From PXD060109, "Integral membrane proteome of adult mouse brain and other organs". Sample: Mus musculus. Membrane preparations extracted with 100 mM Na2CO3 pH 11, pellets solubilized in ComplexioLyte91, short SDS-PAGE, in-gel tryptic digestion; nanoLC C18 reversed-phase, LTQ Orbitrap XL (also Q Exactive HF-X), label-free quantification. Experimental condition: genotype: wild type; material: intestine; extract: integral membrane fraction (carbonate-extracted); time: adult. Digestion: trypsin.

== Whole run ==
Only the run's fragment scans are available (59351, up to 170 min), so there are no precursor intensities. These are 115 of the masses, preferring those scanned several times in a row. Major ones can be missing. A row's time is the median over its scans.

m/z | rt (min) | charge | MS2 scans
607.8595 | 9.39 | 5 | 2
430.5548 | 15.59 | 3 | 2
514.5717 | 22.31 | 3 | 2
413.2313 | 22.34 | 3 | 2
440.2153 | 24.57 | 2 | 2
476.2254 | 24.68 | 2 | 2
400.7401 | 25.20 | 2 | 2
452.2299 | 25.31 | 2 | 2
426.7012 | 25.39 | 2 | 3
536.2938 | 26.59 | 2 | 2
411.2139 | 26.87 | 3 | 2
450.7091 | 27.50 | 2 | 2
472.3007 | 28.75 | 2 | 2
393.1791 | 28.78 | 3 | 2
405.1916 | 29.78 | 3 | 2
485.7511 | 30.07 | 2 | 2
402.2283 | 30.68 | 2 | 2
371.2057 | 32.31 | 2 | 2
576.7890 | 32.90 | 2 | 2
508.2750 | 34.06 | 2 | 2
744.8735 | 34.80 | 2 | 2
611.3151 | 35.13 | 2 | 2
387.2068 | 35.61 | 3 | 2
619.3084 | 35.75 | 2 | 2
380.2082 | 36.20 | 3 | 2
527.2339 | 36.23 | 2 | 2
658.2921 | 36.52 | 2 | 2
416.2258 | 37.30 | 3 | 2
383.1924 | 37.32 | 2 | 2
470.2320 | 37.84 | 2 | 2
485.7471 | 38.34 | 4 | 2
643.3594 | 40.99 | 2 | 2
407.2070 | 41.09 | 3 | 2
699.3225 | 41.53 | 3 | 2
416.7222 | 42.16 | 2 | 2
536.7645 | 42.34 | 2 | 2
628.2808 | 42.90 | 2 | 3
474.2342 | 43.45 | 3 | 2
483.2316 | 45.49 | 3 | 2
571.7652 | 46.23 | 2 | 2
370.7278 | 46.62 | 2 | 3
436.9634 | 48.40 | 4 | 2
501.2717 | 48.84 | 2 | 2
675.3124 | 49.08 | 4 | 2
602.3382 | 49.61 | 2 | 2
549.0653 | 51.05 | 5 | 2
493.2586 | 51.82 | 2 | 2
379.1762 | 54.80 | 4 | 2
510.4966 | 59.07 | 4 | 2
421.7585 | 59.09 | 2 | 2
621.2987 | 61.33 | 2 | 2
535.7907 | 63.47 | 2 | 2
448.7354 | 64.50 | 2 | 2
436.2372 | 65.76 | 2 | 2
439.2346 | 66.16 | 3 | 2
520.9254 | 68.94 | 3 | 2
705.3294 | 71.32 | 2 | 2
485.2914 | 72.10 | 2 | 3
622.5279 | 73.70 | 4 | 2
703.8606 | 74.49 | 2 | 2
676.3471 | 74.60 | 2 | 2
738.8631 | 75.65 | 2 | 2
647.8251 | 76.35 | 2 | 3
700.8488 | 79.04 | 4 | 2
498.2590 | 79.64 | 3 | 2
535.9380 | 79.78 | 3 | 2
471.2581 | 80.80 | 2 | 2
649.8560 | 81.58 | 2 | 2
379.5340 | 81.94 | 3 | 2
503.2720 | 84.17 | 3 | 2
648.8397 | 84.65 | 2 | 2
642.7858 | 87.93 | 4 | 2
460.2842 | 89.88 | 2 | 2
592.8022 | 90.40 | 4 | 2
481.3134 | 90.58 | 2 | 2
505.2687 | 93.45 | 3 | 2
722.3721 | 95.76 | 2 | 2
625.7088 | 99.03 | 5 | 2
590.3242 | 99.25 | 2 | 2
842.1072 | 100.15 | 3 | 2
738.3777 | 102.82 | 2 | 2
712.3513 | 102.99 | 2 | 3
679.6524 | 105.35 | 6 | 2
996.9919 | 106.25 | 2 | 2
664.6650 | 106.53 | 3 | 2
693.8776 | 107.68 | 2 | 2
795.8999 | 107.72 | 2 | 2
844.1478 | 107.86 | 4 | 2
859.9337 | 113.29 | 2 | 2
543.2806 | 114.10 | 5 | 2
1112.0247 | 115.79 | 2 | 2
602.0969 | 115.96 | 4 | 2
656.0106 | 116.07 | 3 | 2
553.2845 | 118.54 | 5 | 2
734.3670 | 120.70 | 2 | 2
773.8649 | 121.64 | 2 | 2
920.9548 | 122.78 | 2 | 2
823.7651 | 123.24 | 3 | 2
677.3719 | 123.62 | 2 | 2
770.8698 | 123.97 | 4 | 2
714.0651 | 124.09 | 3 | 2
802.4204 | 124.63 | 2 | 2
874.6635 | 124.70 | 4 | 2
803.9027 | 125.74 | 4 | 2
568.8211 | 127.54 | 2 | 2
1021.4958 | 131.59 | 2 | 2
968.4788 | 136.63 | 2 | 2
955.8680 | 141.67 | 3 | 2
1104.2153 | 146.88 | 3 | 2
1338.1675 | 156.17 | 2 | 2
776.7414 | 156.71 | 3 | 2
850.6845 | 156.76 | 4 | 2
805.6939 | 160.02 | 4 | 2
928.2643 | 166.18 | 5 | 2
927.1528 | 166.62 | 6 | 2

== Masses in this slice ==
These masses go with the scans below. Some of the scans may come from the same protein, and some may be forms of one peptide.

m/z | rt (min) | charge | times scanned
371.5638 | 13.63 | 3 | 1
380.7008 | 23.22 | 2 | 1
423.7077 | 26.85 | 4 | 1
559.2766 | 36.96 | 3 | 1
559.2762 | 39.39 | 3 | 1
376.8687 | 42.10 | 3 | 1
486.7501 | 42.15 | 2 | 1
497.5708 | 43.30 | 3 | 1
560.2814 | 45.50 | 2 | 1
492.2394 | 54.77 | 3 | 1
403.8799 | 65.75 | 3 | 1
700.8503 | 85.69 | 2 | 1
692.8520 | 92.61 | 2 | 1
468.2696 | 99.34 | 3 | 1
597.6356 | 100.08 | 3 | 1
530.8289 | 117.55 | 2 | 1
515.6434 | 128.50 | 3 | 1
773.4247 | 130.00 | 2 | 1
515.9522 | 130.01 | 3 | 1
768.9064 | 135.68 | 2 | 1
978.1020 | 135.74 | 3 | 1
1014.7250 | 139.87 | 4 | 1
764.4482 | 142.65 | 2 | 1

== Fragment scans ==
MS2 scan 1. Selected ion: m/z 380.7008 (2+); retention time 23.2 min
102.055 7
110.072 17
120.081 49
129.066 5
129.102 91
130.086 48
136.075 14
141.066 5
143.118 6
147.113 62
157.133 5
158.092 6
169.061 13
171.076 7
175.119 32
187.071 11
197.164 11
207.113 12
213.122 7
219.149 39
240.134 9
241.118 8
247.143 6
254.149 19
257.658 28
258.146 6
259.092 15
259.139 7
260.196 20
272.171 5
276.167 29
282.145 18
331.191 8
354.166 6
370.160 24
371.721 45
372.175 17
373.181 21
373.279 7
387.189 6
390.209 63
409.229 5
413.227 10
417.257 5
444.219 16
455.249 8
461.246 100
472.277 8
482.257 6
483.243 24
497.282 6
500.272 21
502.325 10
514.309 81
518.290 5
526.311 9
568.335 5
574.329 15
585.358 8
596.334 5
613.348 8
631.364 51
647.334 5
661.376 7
Peptide matches:
* EGLANTR (99%)
Protein: Hexokinase HKDC1 (Hkdc1, Q91W97)
Peak annotations:
102.055: a1
158.092: y1-NH3
169.061: b2-H2O
175.119: y1
187.071: b2
259.139: y2-NH3
276.167: y2
282.145: b3-H2O
373.181: y3-NH3
390.209: y3
444.219: y4-NH3
461.246: y4
574.329: y5

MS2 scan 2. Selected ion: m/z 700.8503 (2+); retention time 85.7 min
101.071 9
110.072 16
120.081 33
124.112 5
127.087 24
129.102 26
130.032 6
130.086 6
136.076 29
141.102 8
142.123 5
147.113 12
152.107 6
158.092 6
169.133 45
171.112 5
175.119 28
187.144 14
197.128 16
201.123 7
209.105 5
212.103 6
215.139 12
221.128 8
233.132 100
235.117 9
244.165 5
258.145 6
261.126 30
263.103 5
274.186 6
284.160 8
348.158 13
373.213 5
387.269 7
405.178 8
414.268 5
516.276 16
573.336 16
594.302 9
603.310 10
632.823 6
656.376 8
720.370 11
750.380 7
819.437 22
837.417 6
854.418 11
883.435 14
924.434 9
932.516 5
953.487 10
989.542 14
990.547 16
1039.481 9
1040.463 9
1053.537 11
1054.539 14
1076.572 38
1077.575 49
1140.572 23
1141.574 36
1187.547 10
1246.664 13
Peptide matches:
* M(+15.99)ISGLYM(+15.99)GELVR (99%)
Protein: Hexokinase HKDC1 (Hkdc1, Q91W97)
Peak annotations:
136.076: Y immonium
158.092: y1-NH3
175.119: y1
197.128: b2-CH4SO
233.132: a2
258.145: ISG internal
261.126: b2
274.186: y2
284.160: b3-CH4SO
348.158: b3
387.269: y3
405.178: b4
573.336: y5
656.376: y6-CH4SO
720.370: y6
819.437: y7-CH4SO
883.435: y7
932.516: y8-CH4SO
989.542: y9-CH4SO
990.547: y9-CH4SO isotope
1053.537: y9
1054.539: y9 isotope
1076.572: y10-CH4SO
1077.575: y10-CH4SO isotope
1140.572: y10

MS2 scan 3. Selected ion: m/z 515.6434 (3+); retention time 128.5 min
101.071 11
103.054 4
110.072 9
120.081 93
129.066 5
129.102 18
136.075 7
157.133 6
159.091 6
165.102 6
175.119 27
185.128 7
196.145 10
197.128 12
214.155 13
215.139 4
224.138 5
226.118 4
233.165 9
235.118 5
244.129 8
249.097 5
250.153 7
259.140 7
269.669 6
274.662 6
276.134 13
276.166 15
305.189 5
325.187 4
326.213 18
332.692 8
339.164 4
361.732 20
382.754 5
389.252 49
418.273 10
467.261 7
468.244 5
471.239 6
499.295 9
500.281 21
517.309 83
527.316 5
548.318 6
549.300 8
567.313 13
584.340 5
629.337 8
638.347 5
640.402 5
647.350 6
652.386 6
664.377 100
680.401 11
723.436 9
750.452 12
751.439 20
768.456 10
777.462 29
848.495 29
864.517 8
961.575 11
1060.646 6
Peptide matches:
* QIDKVLALFQLTR (99%)
Protein: Hexokinase HKDC1 (Hkdc1, Q91W97)
Peak annotations:
101.071: a1
120.081: F immonium
157.133: LA-CO internal
175.119: y1
185.128: LA internal
197.128: LT-H2O internal
214.155: a2
215.139: LT internal
224.138: b2-H2O
244.129: DK internal
250.153: y4-H2O 2+
259.140: y2-NH3
276.134: FQ internal
276.166: y2
332.692: y5 2+
339.164: b3-H2O
389.252: y3
467.261: b4-H2O
468.244: b4-NH3
499.295: y4-H2O
500.281: y4-NH3
517.309: y4
567.313: b5-NH3
584.340: b5
647.350: y5-NH3
652.386: y11 2+
664.377: y5
680.401: b6-NH3
750.452: b7-H2O
751.439: b7-NH3
768.456: b7
777.462: y6
848.495: y7
864.517: b8-NH3
961.575: y8
1060.646: y9

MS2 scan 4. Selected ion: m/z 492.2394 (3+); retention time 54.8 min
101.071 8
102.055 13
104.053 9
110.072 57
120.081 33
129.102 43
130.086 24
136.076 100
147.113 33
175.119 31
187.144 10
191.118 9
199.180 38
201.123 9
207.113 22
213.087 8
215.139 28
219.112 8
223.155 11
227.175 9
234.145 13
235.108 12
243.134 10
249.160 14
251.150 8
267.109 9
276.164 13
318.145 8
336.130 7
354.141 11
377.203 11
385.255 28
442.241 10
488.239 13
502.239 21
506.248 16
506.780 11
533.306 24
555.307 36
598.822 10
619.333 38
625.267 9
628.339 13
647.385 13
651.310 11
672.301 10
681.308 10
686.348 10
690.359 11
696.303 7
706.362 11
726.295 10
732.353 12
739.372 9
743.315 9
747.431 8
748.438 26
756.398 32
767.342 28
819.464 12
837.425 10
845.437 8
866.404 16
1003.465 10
Peptide matches:
* IETQHVAAMEMSK (99%)
Protein: Hexokinase HKDC1 (Hkdc1, Q91W97)
Peak annotations:
101.071: Q immonium
102.055: E immonium
104.053: M immonium
110.072: H immonium
129.102: y1-H2O
130.086: y1-NH3
147.113: y1
215.139: a2
234.145: y2
243.134: b2
502.239: y9 2+
625.267: y5
672.301: y12-H2O 2+
681.308: y12 2+
690.359: b6-H2O
696.303: y6
767.342: y7
866.404: y8
1003.465: y9

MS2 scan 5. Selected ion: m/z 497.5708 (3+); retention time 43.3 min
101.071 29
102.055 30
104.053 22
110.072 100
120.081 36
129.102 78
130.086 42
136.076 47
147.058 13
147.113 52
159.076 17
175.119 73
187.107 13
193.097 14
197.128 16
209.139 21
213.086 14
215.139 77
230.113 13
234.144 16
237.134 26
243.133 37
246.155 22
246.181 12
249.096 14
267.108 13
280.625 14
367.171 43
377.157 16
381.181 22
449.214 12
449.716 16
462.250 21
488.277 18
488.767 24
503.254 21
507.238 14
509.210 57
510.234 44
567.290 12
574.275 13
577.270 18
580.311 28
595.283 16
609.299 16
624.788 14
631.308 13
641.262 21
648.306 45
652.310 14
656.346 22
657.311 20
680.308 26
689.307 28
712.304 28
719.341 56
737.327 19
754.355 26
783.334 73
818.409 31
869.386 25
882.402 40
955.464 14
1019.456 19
Compared with scan 4, the neutral mass is about 15.99 Da heavier. Shared peaks include scan 4's b2, y1 and y2. Shifted by that mass: scan 4's y5 to 641.262, y6 to 712.304, y7 to 783.334, y8 to 882.402, y9 to 1019.456.
Peptide matches:
* IETQHVAAMEM(+15.99)SK (90%)
* IETQHVAAM(+15.99)EMSK (10%)
Protein: Hexokinase HKDC1 (Hkdc1, Q91W97)
Peak annotations (first sequence):
101.071: Q immonium
102.055: E immonium
104.053: M immonium
110.072: H immonium
129.102: y1-H2O
130.086: y1-NH3
147.113: y1
215.139: a2
234.144: y2
243.133: b2
367.171: TQH internal
381.181: y3
510.234: y9 2+
609.299: b5
624.788: y11 2+
641.262: y5
648.306: y6-CH4SO
657.311: y12-CH4SO 2+
680.308: y12-H2O 2+
689.307: y12 2+
712.304: y6
719.341: y7-CH4SO
783.334: y7
818.409: y8-CH4SO
882.402: y8
955.464: y9-CH4SO
1019.456: y9

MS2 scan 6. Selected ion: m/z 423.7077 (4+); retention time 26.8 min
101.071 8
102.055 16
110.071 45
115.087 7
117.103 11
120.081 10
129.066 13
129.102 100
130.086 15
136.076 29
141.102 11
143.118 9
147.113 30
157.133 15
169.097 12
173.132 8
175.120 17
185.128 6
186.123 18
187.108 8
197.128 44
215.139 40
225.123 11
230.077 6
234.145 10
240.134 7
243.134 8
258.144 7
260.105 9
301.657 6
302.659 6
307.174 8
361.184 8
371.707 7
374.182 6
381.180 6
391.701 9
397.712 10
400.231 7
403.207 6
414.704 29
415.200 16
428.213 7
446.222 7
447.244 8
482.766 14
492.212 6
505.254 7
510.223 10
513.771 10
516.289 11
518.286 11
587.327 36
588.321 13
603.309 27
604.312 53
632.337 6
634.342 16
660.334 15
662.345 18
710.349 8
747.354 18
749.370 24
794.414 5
Compared with scan 5, the neutral mass is about 201.11 Da heavier. Recurring here: that scan's y1, y2 and y3.
Peptide matches:
* GKIETQHVAAM(+15.99)EM(+15.99)SK (99%)
Protein: Hexokinase HKDC1 (Hkdc1, Q91W97)
Peak annotations:
101.071: Q immonium
102.055: E immonium
110.071: H immonium
129.102: y1-H2O
130.086: y1-NH3
141.102: b3-H2O 2+
147.113: y1
169.097: b2-NH3
186.123: b2
234.145: y2
381.180: y3
397.712: b7 2+
446.222: y4-CH4SO
447.244: b8 2+
482.766: b9 2+
492.212: y4-H2O
510.223: y4
518.286: b10 2+
794.414: b7

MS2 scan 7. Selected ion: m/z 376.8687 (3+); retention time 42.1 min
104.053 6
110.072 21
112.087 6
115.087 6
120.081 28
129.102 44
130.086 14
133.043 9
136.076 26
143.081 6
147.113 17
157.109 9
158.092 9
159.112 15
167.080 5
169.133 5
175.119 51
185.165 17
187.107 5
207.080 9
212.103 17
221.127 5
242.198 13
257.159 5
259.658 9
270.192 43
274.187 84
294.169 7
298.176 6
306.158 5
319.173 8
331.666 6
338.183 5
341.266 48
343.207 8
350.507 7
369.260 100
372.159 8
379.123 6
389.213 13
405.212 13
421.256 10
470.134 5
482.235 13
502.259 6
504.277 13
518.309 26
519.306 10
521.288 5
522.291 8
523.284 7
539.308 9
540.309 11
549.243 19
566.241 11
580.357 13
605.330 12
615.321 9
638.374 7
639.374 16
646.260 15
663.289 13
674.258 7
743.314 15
Peptide matches:
* RLVPNC(+57.02)DVR (99%)
Protein: Hexokinase HKDC1 (Hkdc1, Q91W97)
Peak annotations:
112.087: R-NH3 immonium
133.043: C(cam) immonium
157.109: y1-H2O
158.092: y1-NH3
175.119: y1
212.103: PN internal
242.198: a2
257.159: y2-NH3
270.192: b2
274.187: y2
341.266: a3
369.260: b3
372.159: y6-NH3 2+
389.213: y3
549.243: y4
580.357: b5
646.260: y5-NH3
663.289: y5
743.314: y6-NH3

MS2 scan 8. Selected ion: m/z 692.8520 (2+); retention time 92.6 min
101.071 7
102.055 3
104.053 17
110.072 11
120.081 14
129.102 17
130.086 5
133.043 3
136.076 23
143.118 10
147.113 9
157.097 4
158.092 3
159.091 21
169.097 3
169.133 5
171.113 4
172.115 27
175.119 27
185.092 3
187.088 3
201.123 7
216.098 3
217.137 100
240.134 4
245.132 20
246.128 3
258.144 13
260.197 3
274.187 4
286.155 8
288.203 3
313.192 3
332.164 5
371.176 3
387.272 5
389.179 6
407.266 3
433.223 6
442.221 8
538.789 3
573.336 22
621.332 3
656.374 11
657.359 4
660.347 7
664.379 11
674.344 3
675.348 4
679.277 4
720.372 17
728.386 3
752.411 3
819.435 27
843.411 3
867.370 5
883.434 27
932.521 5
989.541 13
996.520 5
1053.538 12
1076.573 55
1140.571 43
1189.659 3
Relative to scan 2, this peptide measures about 16.00 Da lighter. Shared peaks include that scan's y1, y2, y3, y5, y6, y7, y9 and y10. Moved by the same mass: scan 2's b2 to 245.132, b3 to 332.164.
Peptide matches:
* MISGLYM(+15.99)GELVR (99%)
Protein: Hexokinase HKDC1 (Hkdc1, Q91W97)
Peak annotations:
102.055: E immonium
104.053: M immonium
136.076: Y immonium
143.118: GL-CO internal
158.092: y1-NH3
171.113: GL internal
175.119: y1
201.123: IS internal
217.137: a2
240.134: ISG-H2O internal
245.132: b2
258.144: ISG internal
274.187: y2
332.164: b3
371.176: b4-H2O
387.272: y3
442.221: y7 2+
573.336: y5
656.374: y6-CH4SO
720.372: y6
819.435: y7-CH4SO
883.434: y7
932.521: y8-CH4SO
989.541: y9-CH4SO
996.520: y8
1053.538: y9
1076.573: y10-CH4SO
1140.571: y10
1189.659: y11-CH4SO

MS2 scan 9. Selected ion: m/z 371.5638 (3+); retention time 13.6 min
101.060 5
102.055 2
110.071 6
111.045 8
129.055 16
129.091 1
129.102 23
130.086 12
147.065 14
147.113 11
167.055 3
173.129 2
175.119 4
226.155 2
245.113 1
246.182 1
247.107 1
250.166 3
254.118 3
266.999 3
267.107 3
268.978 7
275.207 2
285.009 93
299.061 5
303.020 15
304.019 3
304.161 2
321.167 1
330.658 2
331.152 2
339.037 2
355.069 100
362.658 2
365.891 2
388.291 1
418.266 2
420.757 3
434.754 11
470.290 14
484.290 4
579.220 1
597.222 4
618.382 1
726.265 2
Peptide matches:
* KKTHSLATVK (90%)
Protein: Hexokinase HKDC1 (Hkdc1, Q91W97)
Peak annotations:
110.071: H immonium
129.102: b2 2+
130.086: y1-NH3
147.113: y1
246.182: y2
365.891: parent-NH3 3+
418.266: y4
618.382: y6

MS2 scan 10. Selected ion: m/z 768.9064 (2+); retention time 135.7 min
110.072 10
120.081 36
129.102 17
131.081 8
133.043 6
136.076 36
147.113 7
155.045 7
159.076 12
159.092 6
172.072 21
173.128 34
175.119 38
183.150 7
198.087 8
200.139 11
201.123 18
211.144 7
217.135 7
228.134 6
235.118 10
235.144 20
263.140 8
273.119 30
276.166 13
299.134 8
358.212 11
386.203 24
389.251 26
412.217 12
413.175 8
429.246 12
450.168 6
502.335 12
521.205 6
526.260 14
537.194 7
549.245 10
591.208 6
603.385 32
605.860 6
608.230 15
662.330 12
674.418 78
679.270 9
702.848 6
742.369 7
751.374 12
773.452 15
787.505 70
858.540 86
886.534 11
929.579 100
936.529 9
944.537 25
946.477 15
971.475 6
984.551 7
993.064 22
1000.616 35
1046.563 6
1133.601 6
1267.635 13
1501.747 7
Peptide matches:
* SANLC(+47.98)AAALATILTR (90%)
Protein: Hexokinase HKDC1 (Hkdc1, Q91W97)
Peak annotations:
131.081: a2
159.076: b2
175.119: y1
200.139: NL-CO internal
228.134: NL internal
273.119: b3
276.166: y2
386.203: b4
389.251: y3
450.168: ANLC(+47.98) internal
502.335: y4
537.194: b5
591.208: b6-NH3
603.385: y5
608.230: b6
674.418: y6
679.270: b7
787.505: y7
858.540: y8
929.579: y9
1000.616: y10
1133.601: y11-H2O

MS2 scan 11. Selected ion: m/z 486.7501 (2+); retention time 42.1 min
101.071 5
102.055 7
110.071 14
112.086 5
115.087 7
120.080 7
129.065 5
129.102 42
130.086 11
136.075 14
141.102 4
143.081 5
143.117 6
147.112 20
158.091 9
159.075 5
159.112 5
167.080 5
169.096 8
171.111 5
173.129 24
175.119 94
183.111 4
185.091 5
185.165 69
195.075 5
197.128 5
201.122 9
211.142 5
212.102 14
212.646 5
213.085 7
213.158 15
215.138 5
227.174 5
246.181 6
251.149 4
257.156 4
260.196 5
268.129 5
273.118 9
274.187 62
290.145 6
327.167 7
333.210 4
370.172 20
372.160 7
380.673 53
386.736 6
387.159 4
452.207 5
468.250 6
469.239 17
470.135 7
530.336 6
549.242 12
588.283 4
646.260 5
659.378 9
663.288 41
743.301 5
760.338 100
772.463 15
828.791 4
Relative to scan 7, this peptide measures about 156.10 Da lighter. Shared peaks include that scan's y1, y2, y4 and y5. Shifted by that mass: that scan's b3 to 213.158 (b2 here).
Peptide matches:
* LVPNC(+57.02)DVR (98%)
Protein: Hexokinase HKDC1 (Hkdc1, Q91W97)
Peak annotations:
112.086: R-NH3 immonium
158.091: y1-NH3
175.119: y1
185.165: a2
197.128: VP internal
212.102: PN internal
213.158: b2
257.156: y2-NH3
274.187: y2
372.160: y6-NH3 2+
380.673: y6 2+
549.242: y4
646.260: y5-NH3
663.288: y5
760.338: y6

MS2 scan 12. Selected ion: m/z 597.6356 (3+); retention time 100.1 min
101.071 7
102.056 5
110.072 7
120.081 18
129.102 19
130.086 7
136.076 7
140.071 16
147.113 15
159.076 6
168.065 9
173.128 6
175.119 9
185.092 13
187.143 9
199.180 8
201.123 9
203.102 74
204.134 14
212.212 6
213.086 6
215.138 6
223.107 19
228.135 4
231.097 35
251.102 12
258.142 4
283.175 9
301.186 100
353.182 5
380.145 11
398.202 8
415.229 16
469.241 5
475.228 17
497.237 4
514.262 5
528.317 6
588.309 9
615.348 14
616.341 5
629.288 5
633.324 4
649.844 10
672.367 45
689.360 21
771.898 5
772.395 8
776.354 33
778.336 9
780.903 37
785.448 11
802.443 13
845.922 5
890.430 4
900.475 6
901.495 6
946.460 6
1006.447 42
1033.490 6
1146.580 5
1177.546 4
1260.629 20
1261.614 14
Peptide matches:
* TEFDRELDLGSLNPGK (99%)
Protein: Hexokinase HKDC1 (Hkdc1, Q91W97)
Peak annotations:
102.056: E immonium
120.081: F immonium
129.102: y1-H2O
130.086: y1-NH3
147.113: y1
173.128: SL-CO internal
201.123: SL internal
203.102: a2
204.134: y2
213.086: b2-H2O
228.135: LN internal
231.097: b2
258.142: LGS internal
283.175: y3-H2O
301.186: y3
398.202: y4-NH3
415.229: y4
514.262: DREL internal
528.317: y5
615.348: y6
672.367: y7
771.898: y14-H2O 2+
772.395: y14-NH3 2+
778.336: b6
780.903: y14 2+
785.448: y8
900.475: y9
1006.447: b8

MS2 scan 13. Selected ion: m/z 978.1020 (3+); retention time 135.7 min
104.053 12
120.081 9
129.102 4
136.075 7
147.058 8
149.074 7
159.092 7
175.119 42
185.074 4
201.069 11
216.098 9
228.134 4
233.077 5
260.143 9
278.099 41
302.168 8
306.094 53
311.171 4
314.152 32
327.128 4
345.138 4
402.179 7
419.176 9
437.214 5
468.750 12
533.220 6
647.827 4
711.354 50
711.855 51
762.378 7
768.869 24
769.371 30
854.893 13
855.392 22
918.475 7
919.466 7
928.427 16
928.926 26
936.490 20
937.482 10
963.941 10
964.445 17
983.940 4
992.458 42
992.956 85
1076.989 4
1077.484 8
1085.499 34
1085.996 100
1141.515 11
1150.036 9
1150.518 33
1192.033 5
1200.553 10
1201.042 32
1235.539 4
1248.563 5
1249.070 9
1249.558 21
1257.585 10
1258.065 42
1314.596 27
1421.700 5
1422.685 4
Peptide matches:
* MC(+71.04)INTEWGAFGDDGALEDIRTEFDR (70%)
Protein: Hexokinase HKDC1 (Hkdc1, Q91W97), if the peptide is right
Peak annotations:
104.053: M immonium
120.081: F immonium
159.092: W immonium
175.119: y1
216.098: NT internal
228.134: IN internal
278.099: a2
306.094: b2
327.128: NTE-H2O internal
345.138: NTE internal
402.179: C(+71.04)IN internal
419.176: b3
437.214: y3
468.750: y7 2+
533.220: b4
711.354: y12 2+
711.855: y12 2+ isotope
768.869: y13 2+
769.371: y13 2+ isotope
854.893: y15 2+
855.392: y15 2+ isotope
918.475: y7-H2O
919.466: y7-NH3
928.427: y16 2+
928.926: y16 2+ isotope
936.490: y7
963.941: y17 2+
964.445: y17 2+ isotope
983.940: y18-NH3 2+
992.458: y18 2+
992.956: y18 2+ isotope
1076.989: y19-NH3 2+
1077.484: y19-NH3 2+ isotope
1085.499: y19 2+
1141.515: y20-NH3 2+
1192.033: y21-NH3 2+
1200.553: y21 2+
1421.700: y12

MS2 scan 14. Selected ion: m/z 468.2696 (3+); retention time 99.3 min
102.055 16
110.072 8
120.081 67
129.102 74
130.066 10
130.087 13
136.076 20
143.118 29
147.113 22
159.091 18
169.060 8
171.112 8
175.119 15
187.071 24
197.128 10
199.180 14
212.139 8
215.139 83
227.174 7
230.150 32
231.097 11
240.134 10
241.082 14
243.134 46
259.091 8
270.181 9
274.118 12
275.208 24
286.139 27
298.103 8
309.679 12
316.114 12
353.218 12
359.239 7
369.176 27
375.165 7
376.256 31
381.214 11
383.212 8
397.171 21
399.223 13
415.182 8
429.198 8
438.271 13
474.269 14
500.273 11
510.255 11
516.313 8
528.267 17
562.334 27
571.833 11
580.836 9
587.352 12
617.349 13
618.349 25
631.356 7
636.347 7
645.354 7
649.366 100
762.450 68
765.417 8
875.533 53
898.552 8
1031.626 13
Peptide matches:
* LEEGVLLSWTKK (99%)
Protein: Hexokinase HKDC1 (Hkdc1, Q91W97)
Peak annotations:
102.055: E immonium
129.102: y1-H2O
130.087: y1-NH3
147.113: y1
159.091: W immonium
169.060: EG-H2O internal
187.071: EG internal
199.180: LL-CO internal
212.139: TK-H2O internal
215.139: a2
227.174: LL internal
230.150: TK internal
231.097: EE-CO internal
241.082: EE-H2O internal
243.134: b2
259.091: EE internal
270.181: GVL internal
274.118: SW internal
275.208: y2
286.139: EGV internal
298.103: EEG-H2O internal
316.114: EEG internal
375.165: SWT internal
376.256: y3
399.223: EGVL internal
415.182: EEGV internal
429.198: b4
438.271: y7 2+
500.273: a5
510.255: b5-H2O
516.313: y9 2+
528.267: b5
562.334: y4
571.833: y10-H2O 2+
580.836: y10 2+
631.356: y5-H2O
636.347: y11-H2O 2+
645.354: y11 2+
649.366: y5
762.450: y6
875.533: y7
1031.626: y9

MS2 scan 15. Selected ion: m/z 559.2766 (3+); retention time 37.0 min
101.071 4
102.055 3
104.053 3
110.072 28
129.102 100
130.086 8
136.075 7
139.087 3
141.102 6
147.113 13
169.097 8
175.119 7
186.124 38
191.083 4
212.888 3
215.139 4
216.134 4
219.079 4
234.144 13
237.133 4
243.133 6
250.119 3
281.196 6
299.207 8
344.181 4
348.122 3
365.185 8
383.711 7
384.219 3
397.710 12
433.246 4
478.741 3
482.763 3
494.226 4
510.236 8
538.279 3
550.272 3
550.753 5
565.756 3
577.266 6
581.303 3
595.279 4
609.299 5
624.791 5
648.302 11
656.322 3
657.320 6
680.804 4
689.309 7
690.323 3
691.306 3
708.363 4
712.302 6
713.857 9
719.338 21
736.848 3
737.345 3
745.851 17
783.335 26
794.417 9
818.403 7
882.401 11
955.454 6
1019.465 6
Against scan 6, the neutral mass is about 15.99 Da lighter. Recurring here: that scan's b2, b7, b7 2+, b9 2+, y1 and y2. Shifted by that mass: scan 6's y3 to 365.185, y4 to 494.226.
Peptide matches:
* GKIETQHVAAM(+15.99)EMSK (99%)
Protein: Hexokinase HKDC1 (Hkdc1, Q91W97)
Peak annotations:
101.071: Q immonium
102.055: E immonium
104.053: M immonium
110.072: H immonium
129.102: y1-H2O
130.086: y1-NH3
141.102: b3-H2O 2+
147.113: y1
169.097: b2-NH3
186.124: b2
191.083: AM(+15.99)-CO internal
215.139: IE-CO internal
216.134: y2-H2O
219.079: AM(+15.99) internal
234.144: y2
237.133: HV internal
243.133: IE internal
281.196: b3-H2O
299.207: b3
344.181: IET internal
348.122: AM(+15.99)E internal
365.185: y3
397.710: b7 2+
482.763: b9 2+
494.226: y4
510.236: y9 2+
565.756: y10-NH3 2+
577.266: y5-CH4SO
624.791: y11 2+
648.302: y6-CH4SO
656.322: b12 2+
680.804: y12-NH3 2+
689.309: y12 2+
712.302: y6
713.857: y13-CH4SO 2+
719.338: y7-CH4SO
736.848: y13-H2O 2+
737.345: y13-NH3 2+
745.851: y13 2+
783.335: y7
794.417: b7
818.403: y8-CH4SO
882.401: y8
1019.465: y9

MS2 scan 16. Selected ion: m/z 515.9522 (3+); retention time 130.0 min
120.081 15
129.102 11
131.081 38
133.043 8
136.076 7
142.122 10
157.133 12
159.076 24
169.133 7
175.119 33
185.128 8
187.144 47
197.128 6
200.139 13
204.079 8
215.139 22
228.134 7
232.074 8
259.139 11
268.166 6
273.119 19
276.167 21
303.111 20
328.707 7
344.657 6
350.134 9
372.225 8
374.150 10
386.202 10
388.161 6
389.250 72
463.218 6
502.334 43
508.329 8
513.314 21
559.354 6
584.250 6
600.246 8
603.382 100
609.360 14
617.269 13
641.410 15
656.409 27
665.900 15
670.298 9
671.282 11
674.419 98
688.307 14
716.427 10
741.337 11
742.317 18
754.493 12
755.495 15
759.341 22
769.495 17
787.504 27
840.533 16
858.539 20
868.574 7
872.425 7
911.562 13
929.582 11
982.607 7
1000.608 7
Compared with scan 10, this peptide measures about 9.04 Da heavier. Recurring here: scan 10's y3, y4, y5, y6, y7, y8, y9 and y10. Moved by the same mass: that scan's b6 to 617.269, b7 to 688.307.
Peptide matches:
* SANLC(+57.02)AAALATILTR (99%)
Protein: Hexokinase HKDC1 (Hkdc1, Q91W97)
Peak annotations:
131.081: a2
133.043: C(cam) immonium
157.133: AL-CO internal
159.076: b2
175.119: y1
185.128: AL internal
187.144: TI-CO internal
197.128: TI-H2O internal
200.139: NL-CO internal
204.079: C(+57.02)A-CO internal
215.139: TI internal
228.134: NL internal
232.074: C(+57.02)A internal
259.139: y2-NH3
273.119: b3
276.167: y2
303.111: C(+57.02)AA internal
328.707: y6-H2O 2+
372.225: y3-NH3
374.150: C(+57.02)AAA internal
386.202: b4
388.161: NLC(+57.02) internal
389.250: y3
502.334: y4
600.246: b6-NH3
603.382: y5
617.269: b6
656.409: y6-H2O
670.298: b7-H2O
671.282: b7-NH3
674.419: y6
688.307: b7
741.337: b8-H2O
742.317: b8-NH3
759.341: b8
769.495: y7-H2O
787.504: y7
840.533: y8-H2O
858.539: y8
872.425: b9
911.562: y9-H2O
929.582: y9
982.607: y10-H2O
1000.608: y10

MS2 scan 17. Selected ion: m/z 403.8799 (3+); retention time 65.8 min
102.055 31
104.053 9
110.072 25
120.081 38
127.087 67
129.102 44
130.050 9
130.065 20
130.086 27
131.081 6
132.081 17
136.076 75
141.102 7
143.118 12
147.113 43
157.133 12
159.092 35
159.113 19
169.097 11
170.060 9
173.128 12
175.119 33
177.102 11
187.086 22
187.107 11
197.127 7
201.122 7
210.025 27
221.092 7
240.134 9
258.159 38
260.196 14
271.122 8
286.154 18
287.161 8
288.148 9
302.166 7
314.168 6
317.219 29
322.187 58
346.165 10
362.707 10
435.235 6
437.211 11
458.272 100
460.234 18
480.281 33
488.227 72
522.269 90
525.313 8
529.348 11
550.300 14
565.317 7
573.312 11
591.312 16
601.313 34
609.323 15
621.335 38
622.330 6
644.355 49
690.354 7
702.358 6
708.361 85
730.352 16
Peptide matches:
* MRAELEYGLK (99%)
Protein: Hexokinase HKDC1 (Hkdc1, Q91W97)
Peak annotations:
102.055: E immonium
104.053: M immonium
129.102: y1-H2O
130.086: y1-NH3
136.076: Y immonium
147.113: y1
159.113: y3 2+
260.196: y2
271.122: b2-NH3
288.148: b2
314.168: AEL internal
317.219: y3
460.234: a4
480.281: y4
488.227: b4
591.312: y5-H2O
601.313: b5
609.323: y5
702.358: a6
730.352: b6
Probably co-isolated: VSAIDFR [z=2] - y1 175.119, b2 187.107, y2 322.187, y3 437.211, y4 550.300, y5 621.335, y6 708.361

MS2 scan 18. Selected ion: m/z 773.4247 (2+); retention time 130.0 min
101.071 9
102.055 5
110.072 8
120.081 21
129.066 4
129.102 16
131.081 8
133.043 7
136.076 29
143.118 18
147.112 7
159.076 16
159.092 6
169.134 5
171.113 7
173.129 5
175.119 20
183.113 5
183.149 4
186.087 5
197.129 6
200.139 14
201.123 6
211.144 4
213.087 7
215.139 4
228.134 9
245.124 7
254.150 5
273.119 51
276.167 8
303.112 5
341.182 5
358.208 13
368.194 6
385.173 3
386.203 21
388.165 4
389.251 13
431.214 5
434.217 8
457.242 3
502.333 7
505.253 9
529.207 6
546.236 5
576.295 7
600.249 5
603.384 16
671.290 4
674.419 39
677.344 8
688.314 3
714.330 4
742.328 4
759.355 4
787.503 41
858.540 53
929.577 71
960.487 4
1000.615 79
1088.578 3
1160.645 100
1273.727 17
Same neutral mass as scan 16, in a different charge state and at about the same time. Shared peaks include that scan's y3, y4, y5, y6, y7, y8, y9 and y10.
Peptide matches:
* SANLC(+57.02)AAALATILTR (99%)
Protein: Hexokinase HKDC1 (Hkdc1, Q91W97)
Peak annotations:
131.081: a2
133.043: C(cam) immonium
159.076: b2
175.119: y1
186.087: AN internal
197.129: TI-H2O internal
200.139: NL-CO internal
215.139: TI internal
228.134: NL internal
245.124: a3
273.119: b3
276.167: y2
303.112: C(+57.02)AA internal
358.208: a4
368.194: b4-H2O
386.203: b4
388.165: NLC(+57.02) internal
389.251: y3
502.333: y4
529.207: b5-NH3
546.236: b5
600.249: b6-NH3
603.384: y5
674.419: y6
688.314: b7
787.503: y7
858.540: y8
929.577: y9
1000.615: y10
1160.645: y11
1273.727: y12

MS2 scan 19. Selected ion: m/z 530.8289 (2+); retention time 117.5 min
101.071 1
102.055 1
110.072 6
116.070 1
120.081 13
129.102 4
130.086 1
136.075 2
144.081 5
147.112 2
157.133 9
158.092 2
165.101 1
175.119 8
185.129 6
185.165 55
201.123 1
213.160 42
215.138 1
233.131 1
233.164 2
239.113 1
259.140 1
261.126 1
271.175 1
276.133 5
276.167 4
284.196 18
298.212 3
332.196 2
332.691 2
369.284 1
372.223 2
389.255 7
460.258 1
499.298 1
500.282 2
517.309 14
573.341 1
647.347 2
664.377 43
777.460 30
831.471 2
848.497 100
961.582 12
Against scan 3, this peptide measures about 484.27 Da lighter. The peaks in common include that scan's y1, y2, y4, y5, y5 2+, y6, y7 and y8. Shifted by that mass: that scan's b7 to 284.196 (b3 here).
Peptide matches:
* VLALFQLTR (99%)
Protein: Hexokinase HKDC1 (Hkdc1, Q91W97)
Peak annotations:
101.071: Q immonium
120.081: F immonium
157.133: LA-CO internal
158.092: y1-NH3
175.119: y1
185.129: LA internal
185.165: a2
213.160: b2
215.138: LT internal
259.140: y2-NH3
276.133: FQ internal
276.167: y2
284.196: b3
298.212: LAL internal
332.196: ALF internal
332.691: y5 2+
372.223: y3-NH3
460.258: ALFQ internal
499.298: y4-H2O
500.282: y4-NH3
517.309: y4
647.347: y5-NH3
664.377: y5
777.460: y6
831.471: y7-NH3
848.497: y7
961.582: y8

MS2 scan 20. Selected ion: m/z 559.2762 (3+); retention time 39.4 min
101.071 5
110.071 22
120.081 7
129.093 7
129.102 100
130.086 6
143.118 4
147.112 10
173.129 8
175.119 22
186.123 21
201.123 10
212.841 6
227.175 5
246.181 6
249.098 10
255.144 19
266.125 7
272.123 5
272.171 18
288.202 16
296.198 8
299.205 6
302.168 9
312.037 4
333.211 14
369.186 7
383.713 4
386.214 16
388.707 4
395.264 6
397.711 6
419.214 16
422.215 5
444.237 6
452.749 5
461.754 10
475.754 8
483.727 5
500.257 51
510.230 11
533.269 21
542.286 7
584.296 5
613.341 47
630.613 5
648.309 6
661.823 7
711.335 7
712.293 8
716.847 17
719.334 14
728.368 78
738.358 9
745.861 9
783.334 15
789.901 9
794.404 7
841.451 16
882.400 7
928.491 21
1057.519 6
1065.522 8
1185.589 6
Same precursor as scan 15, but 2 min later. The peaks in common include that scan's b7, b7 2+, y1, y6, y7, y8, y9 2+ and y13 2+.
Peptide matches:
* GKIETQHVAAM(+15.99)EMSK (60%)
* GKIETQHVAAMEM(+15.99)SK (35%)
Protein: Hexokinase HKDC1 (Hkdc1, Q91W97)
Peak annotations (first sequence):
101.071: Q immonium
110.071: H immonium
129.102: y1-H2O
130.086: y1-NH3
147.112: y1
186.123: b2
299.205: b3
388.707: b7-H2O 2+
397.711: b7 2+
510.230: y9 2+
712.293: y6
719.334: y7-CH4SO
745.861: y13 2+
783.334: y7
794.404: b7
882.400: y8

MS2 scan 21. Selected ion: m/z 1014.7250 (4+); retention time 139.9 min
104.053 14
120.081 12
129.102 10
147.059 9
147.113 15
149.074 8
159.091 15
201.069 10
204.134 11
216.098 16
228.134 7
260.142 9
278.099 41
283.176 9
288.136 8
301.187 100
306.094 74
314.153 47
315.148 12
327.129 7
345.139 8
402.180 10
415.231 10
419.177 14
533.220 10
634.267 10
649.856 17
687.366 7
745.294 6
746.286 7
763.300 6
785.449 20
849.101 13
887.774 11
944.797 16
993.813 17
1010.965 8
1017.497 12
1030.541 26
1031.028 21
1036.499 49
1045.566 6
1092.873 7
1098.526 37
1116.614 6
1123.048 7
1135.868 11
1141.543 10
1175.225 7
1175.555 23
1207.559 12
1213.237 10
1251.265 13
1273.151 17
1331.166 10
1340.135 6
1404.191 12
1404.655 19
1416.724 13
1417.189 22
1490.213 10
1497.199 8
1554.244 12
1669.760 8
Peptide matches:
* MC(+71.04)INTEWGAFGDDGALEDIRTEFDRELDLGSLNPGK (40%)
Protein: Hexokinase HKDC1 (Hkdc1, Q91W97), if the peptide is right
Peak annotations:
104.053: M immonium
120.081: F immonium
129.102: y1-H2O
147.113: y1
159.091: W immonium
204.134: y2
216.098: NT internal
228.134: IN internal
260.142: C(+71.04)I-CO internal
278.099: a2
283.176: y3-H2O
288.136: C(+71.04)I internal
301.187: y3
306.094: b2
327.129: NTE-H2O internal
345.139: NTE internal
402.180: C(+71.04)IN internal
415.231: y4
419.177: b3
533.220: b4
634.267: b5
649.856: y12 2+
687.366: y18 3+
745.294: b6-H2O
746.286: b6-NH3
785.449: y8
849.101: y23 3+
944.797: y26 3+
993.813: y27 3+
1017.497: y28 3+
1030.541: y18 2+
1036.499: y29 3+
1098.526: y30 3+
1141.543: y31 3+
1175.225: y32 3+
1175.555: y32 3+ isotope
1213.237: y33 3+
1273.151: y23 2+
1490.213: y27 2+
1554.244: y29 2+

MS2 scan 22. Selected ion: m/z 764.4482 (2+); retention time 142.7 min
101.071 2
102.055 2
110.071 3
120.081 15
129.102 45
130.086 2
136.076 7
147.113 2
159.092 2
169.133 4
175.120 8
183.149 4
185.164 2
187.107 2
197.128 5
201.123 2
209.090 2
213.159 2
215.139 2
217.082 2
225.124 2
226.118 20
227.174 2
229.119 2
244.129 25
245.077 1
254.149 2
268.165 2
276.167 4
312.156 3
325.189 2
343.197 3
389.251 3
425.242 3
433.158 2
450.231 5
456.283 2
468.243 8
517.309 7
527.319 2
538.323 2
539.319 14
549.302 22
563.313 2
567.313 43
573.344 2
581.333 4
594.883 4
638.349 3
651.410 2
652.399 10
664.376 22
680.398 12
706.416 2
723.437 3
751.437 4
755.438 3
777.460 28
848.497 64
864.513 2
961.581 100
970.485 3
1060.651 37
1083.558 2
Against scan 3, this peptide measures about 17.03 Da lighter. Shared peaks include scan 3's y2, y3, y4, y5, y6, y7, y8 and y9. Moved by the same mass: scan 3's b5 to 567.313, b7 to 751.437.
Peptide matches:
* (-17.03)-QIDKVLALFQLTR (99%)
Protein: Hexokinase HKDC1 (Hkdc1, Q91W97)
Peak annotations:
101.071: Q immonium
120.081: F immonium
175.120: y1
185.164: VL-CO internal
197.128: a2
201.123: ID-CO internal
213.159: VL internal
215.139: LT internal
225.124: b2
229.119: ID internal
244.129: DK internal
276.167: y2
312.156: a3
343.197: DKV internal
389.251: y3
450.231: b4-H2O
456.283: IDKV internal
468.243: b4
517.309: y4
539.319: a5
549.302: b5-H2O
567.313: b5
594.883: y10 2+
652.399: a6
664.376: y5
680.398: b6
723.437: a7
751.437: b7
755.438: parent-H2O 2+
777.460: y6
848.497: y7
864.513: b8
961.581: y8
1060.651: y9

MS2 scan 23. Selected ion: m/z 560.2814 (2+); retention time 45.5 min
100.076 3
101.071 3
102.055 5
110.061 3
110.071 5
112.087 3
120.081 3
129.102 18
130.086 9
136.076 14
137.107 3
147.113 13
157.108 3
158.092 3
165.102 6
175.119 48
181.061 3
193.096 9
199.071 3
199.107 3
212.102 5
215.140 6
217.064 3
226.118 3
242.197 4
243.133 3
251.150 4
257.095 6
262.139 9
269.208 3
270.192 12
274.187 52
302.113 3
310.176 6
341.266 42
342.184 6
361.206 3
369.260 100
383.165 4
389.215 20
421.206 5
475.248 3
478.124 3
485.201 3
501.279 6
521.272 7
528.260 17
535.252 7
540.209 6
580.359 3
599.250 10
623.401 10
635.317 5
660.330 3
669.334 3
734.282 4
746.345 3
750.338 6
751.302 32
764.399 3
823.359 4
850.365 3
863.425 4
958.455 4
Against scan 7, this peptide measures about 9.04 Da lighter. The peaks in common include that scan's b2, b3, b5, y1, y2 and y3. Shifted by that mass: scan 7's y4 to 540.209.
Peptide matches:
* RLVPNC(+47.98)DVR (90%)
Protein: Hexokinase HKDC1 (Hkdc1, Q91W97)
Peak annotations:
112.087: R-NH3 immonium
157.108: y1-H2O
158.092: y1-NH3
175.119: y1
212.102: PN internal
242.197: a2
270.192: b2
274.187: y2
341.266: a3
369.260: b3
389.215: y3
478.124: PNC(+47.98)D internal
540.209: y4
580.359: b5
734.282: y6-NH3
751.302: y6
850.365: y7

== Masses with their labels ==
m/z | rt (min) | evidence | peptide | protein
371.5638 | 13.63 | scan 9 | KKTHSLATVK | Hkdc1
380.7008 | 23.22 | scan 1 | EGLANTR | Hkdc1
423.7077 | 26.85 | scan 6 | GKIETQHVAAM(+15.99)EM(+15.99)SK | Hkdc1
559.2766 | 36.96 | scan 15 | GKIETQHVAAM(+15.99)EMSK | Hkdc1
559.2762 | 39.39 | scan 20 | GKIETQHVAAM(+15.99)EMSK (site uncertain) | Hkdc1
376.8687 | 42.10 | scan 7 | RLVPNC(+57.02)DVR | Hkdc1
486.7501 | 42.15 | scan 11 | LVPNC(+57.02)DVR | Hkdc1
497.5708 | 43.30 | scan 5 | IETQHVAAMEM(+15.99)SK (site uncertain) | Hkdc1
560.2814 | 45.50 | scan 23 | RLVPNC(+47.98)DVR | Hkdc1
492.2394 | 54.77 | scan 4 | IETQHVAAMEMSK | Hkdc1
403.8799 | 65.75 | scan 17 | MRAELEYGLK | Hkdc1
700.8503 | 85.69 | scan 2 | M(+15.99)ISGLYM(+15.99)GELVR | Hkdc1
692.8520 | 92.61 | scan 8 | MISGLYM(+15.99)GELVR | Hkdc1
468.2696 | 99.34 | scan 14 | LEEGVLLSWTKK | Hkdc1
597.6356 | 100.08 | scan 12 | TEFDRELDLGSLNPGK | Hkdc1
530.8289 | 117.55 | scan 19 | VLALFQLTR | Hkdc1
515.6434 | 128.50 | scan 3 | QIDKVLALFQLTR | Hkdc1
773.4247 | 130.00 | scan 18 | SANLC(+57.02)AAALATILTR | Hkdc1
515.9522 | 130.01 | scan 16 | SANLC(+57.02)AAALATILTR | Hkdc1
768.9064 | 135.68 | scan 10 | SANLC(+47.98)AAALATILTR | Hkdc1
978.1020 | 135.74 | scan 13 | MC(+71.04)INTEWGAFGDDGALEDIRTEFDR (uncertain) | Hkdc1, if the peptide is right
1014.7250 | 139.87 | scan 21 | MC(+71.04)INTEWGAFGDDGALEDIRTEFDRELDLGSLNPGK (only a guess) | Hkdc1, if the peptide is right
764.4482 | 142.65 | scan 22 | (-17.03)-QIDKVLALFQLTR | Hkdc1

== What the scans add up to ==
- Scans 1, 2, 3, 4, 5, 6, 7, 8, 9, 10, 11, 12, 14, 15, 16, 17, 18, 19, 20, 22 and 23: 13 peptides of Hexokinase HKDC1 (Hkdc1, Q91W97). These scans cover residues 163-174, 275-290, 296-307, 332-353, 382-396, 433-441, 469-481 and 491-510 of its 915 residues. Scans 13 and 21 may belong here too.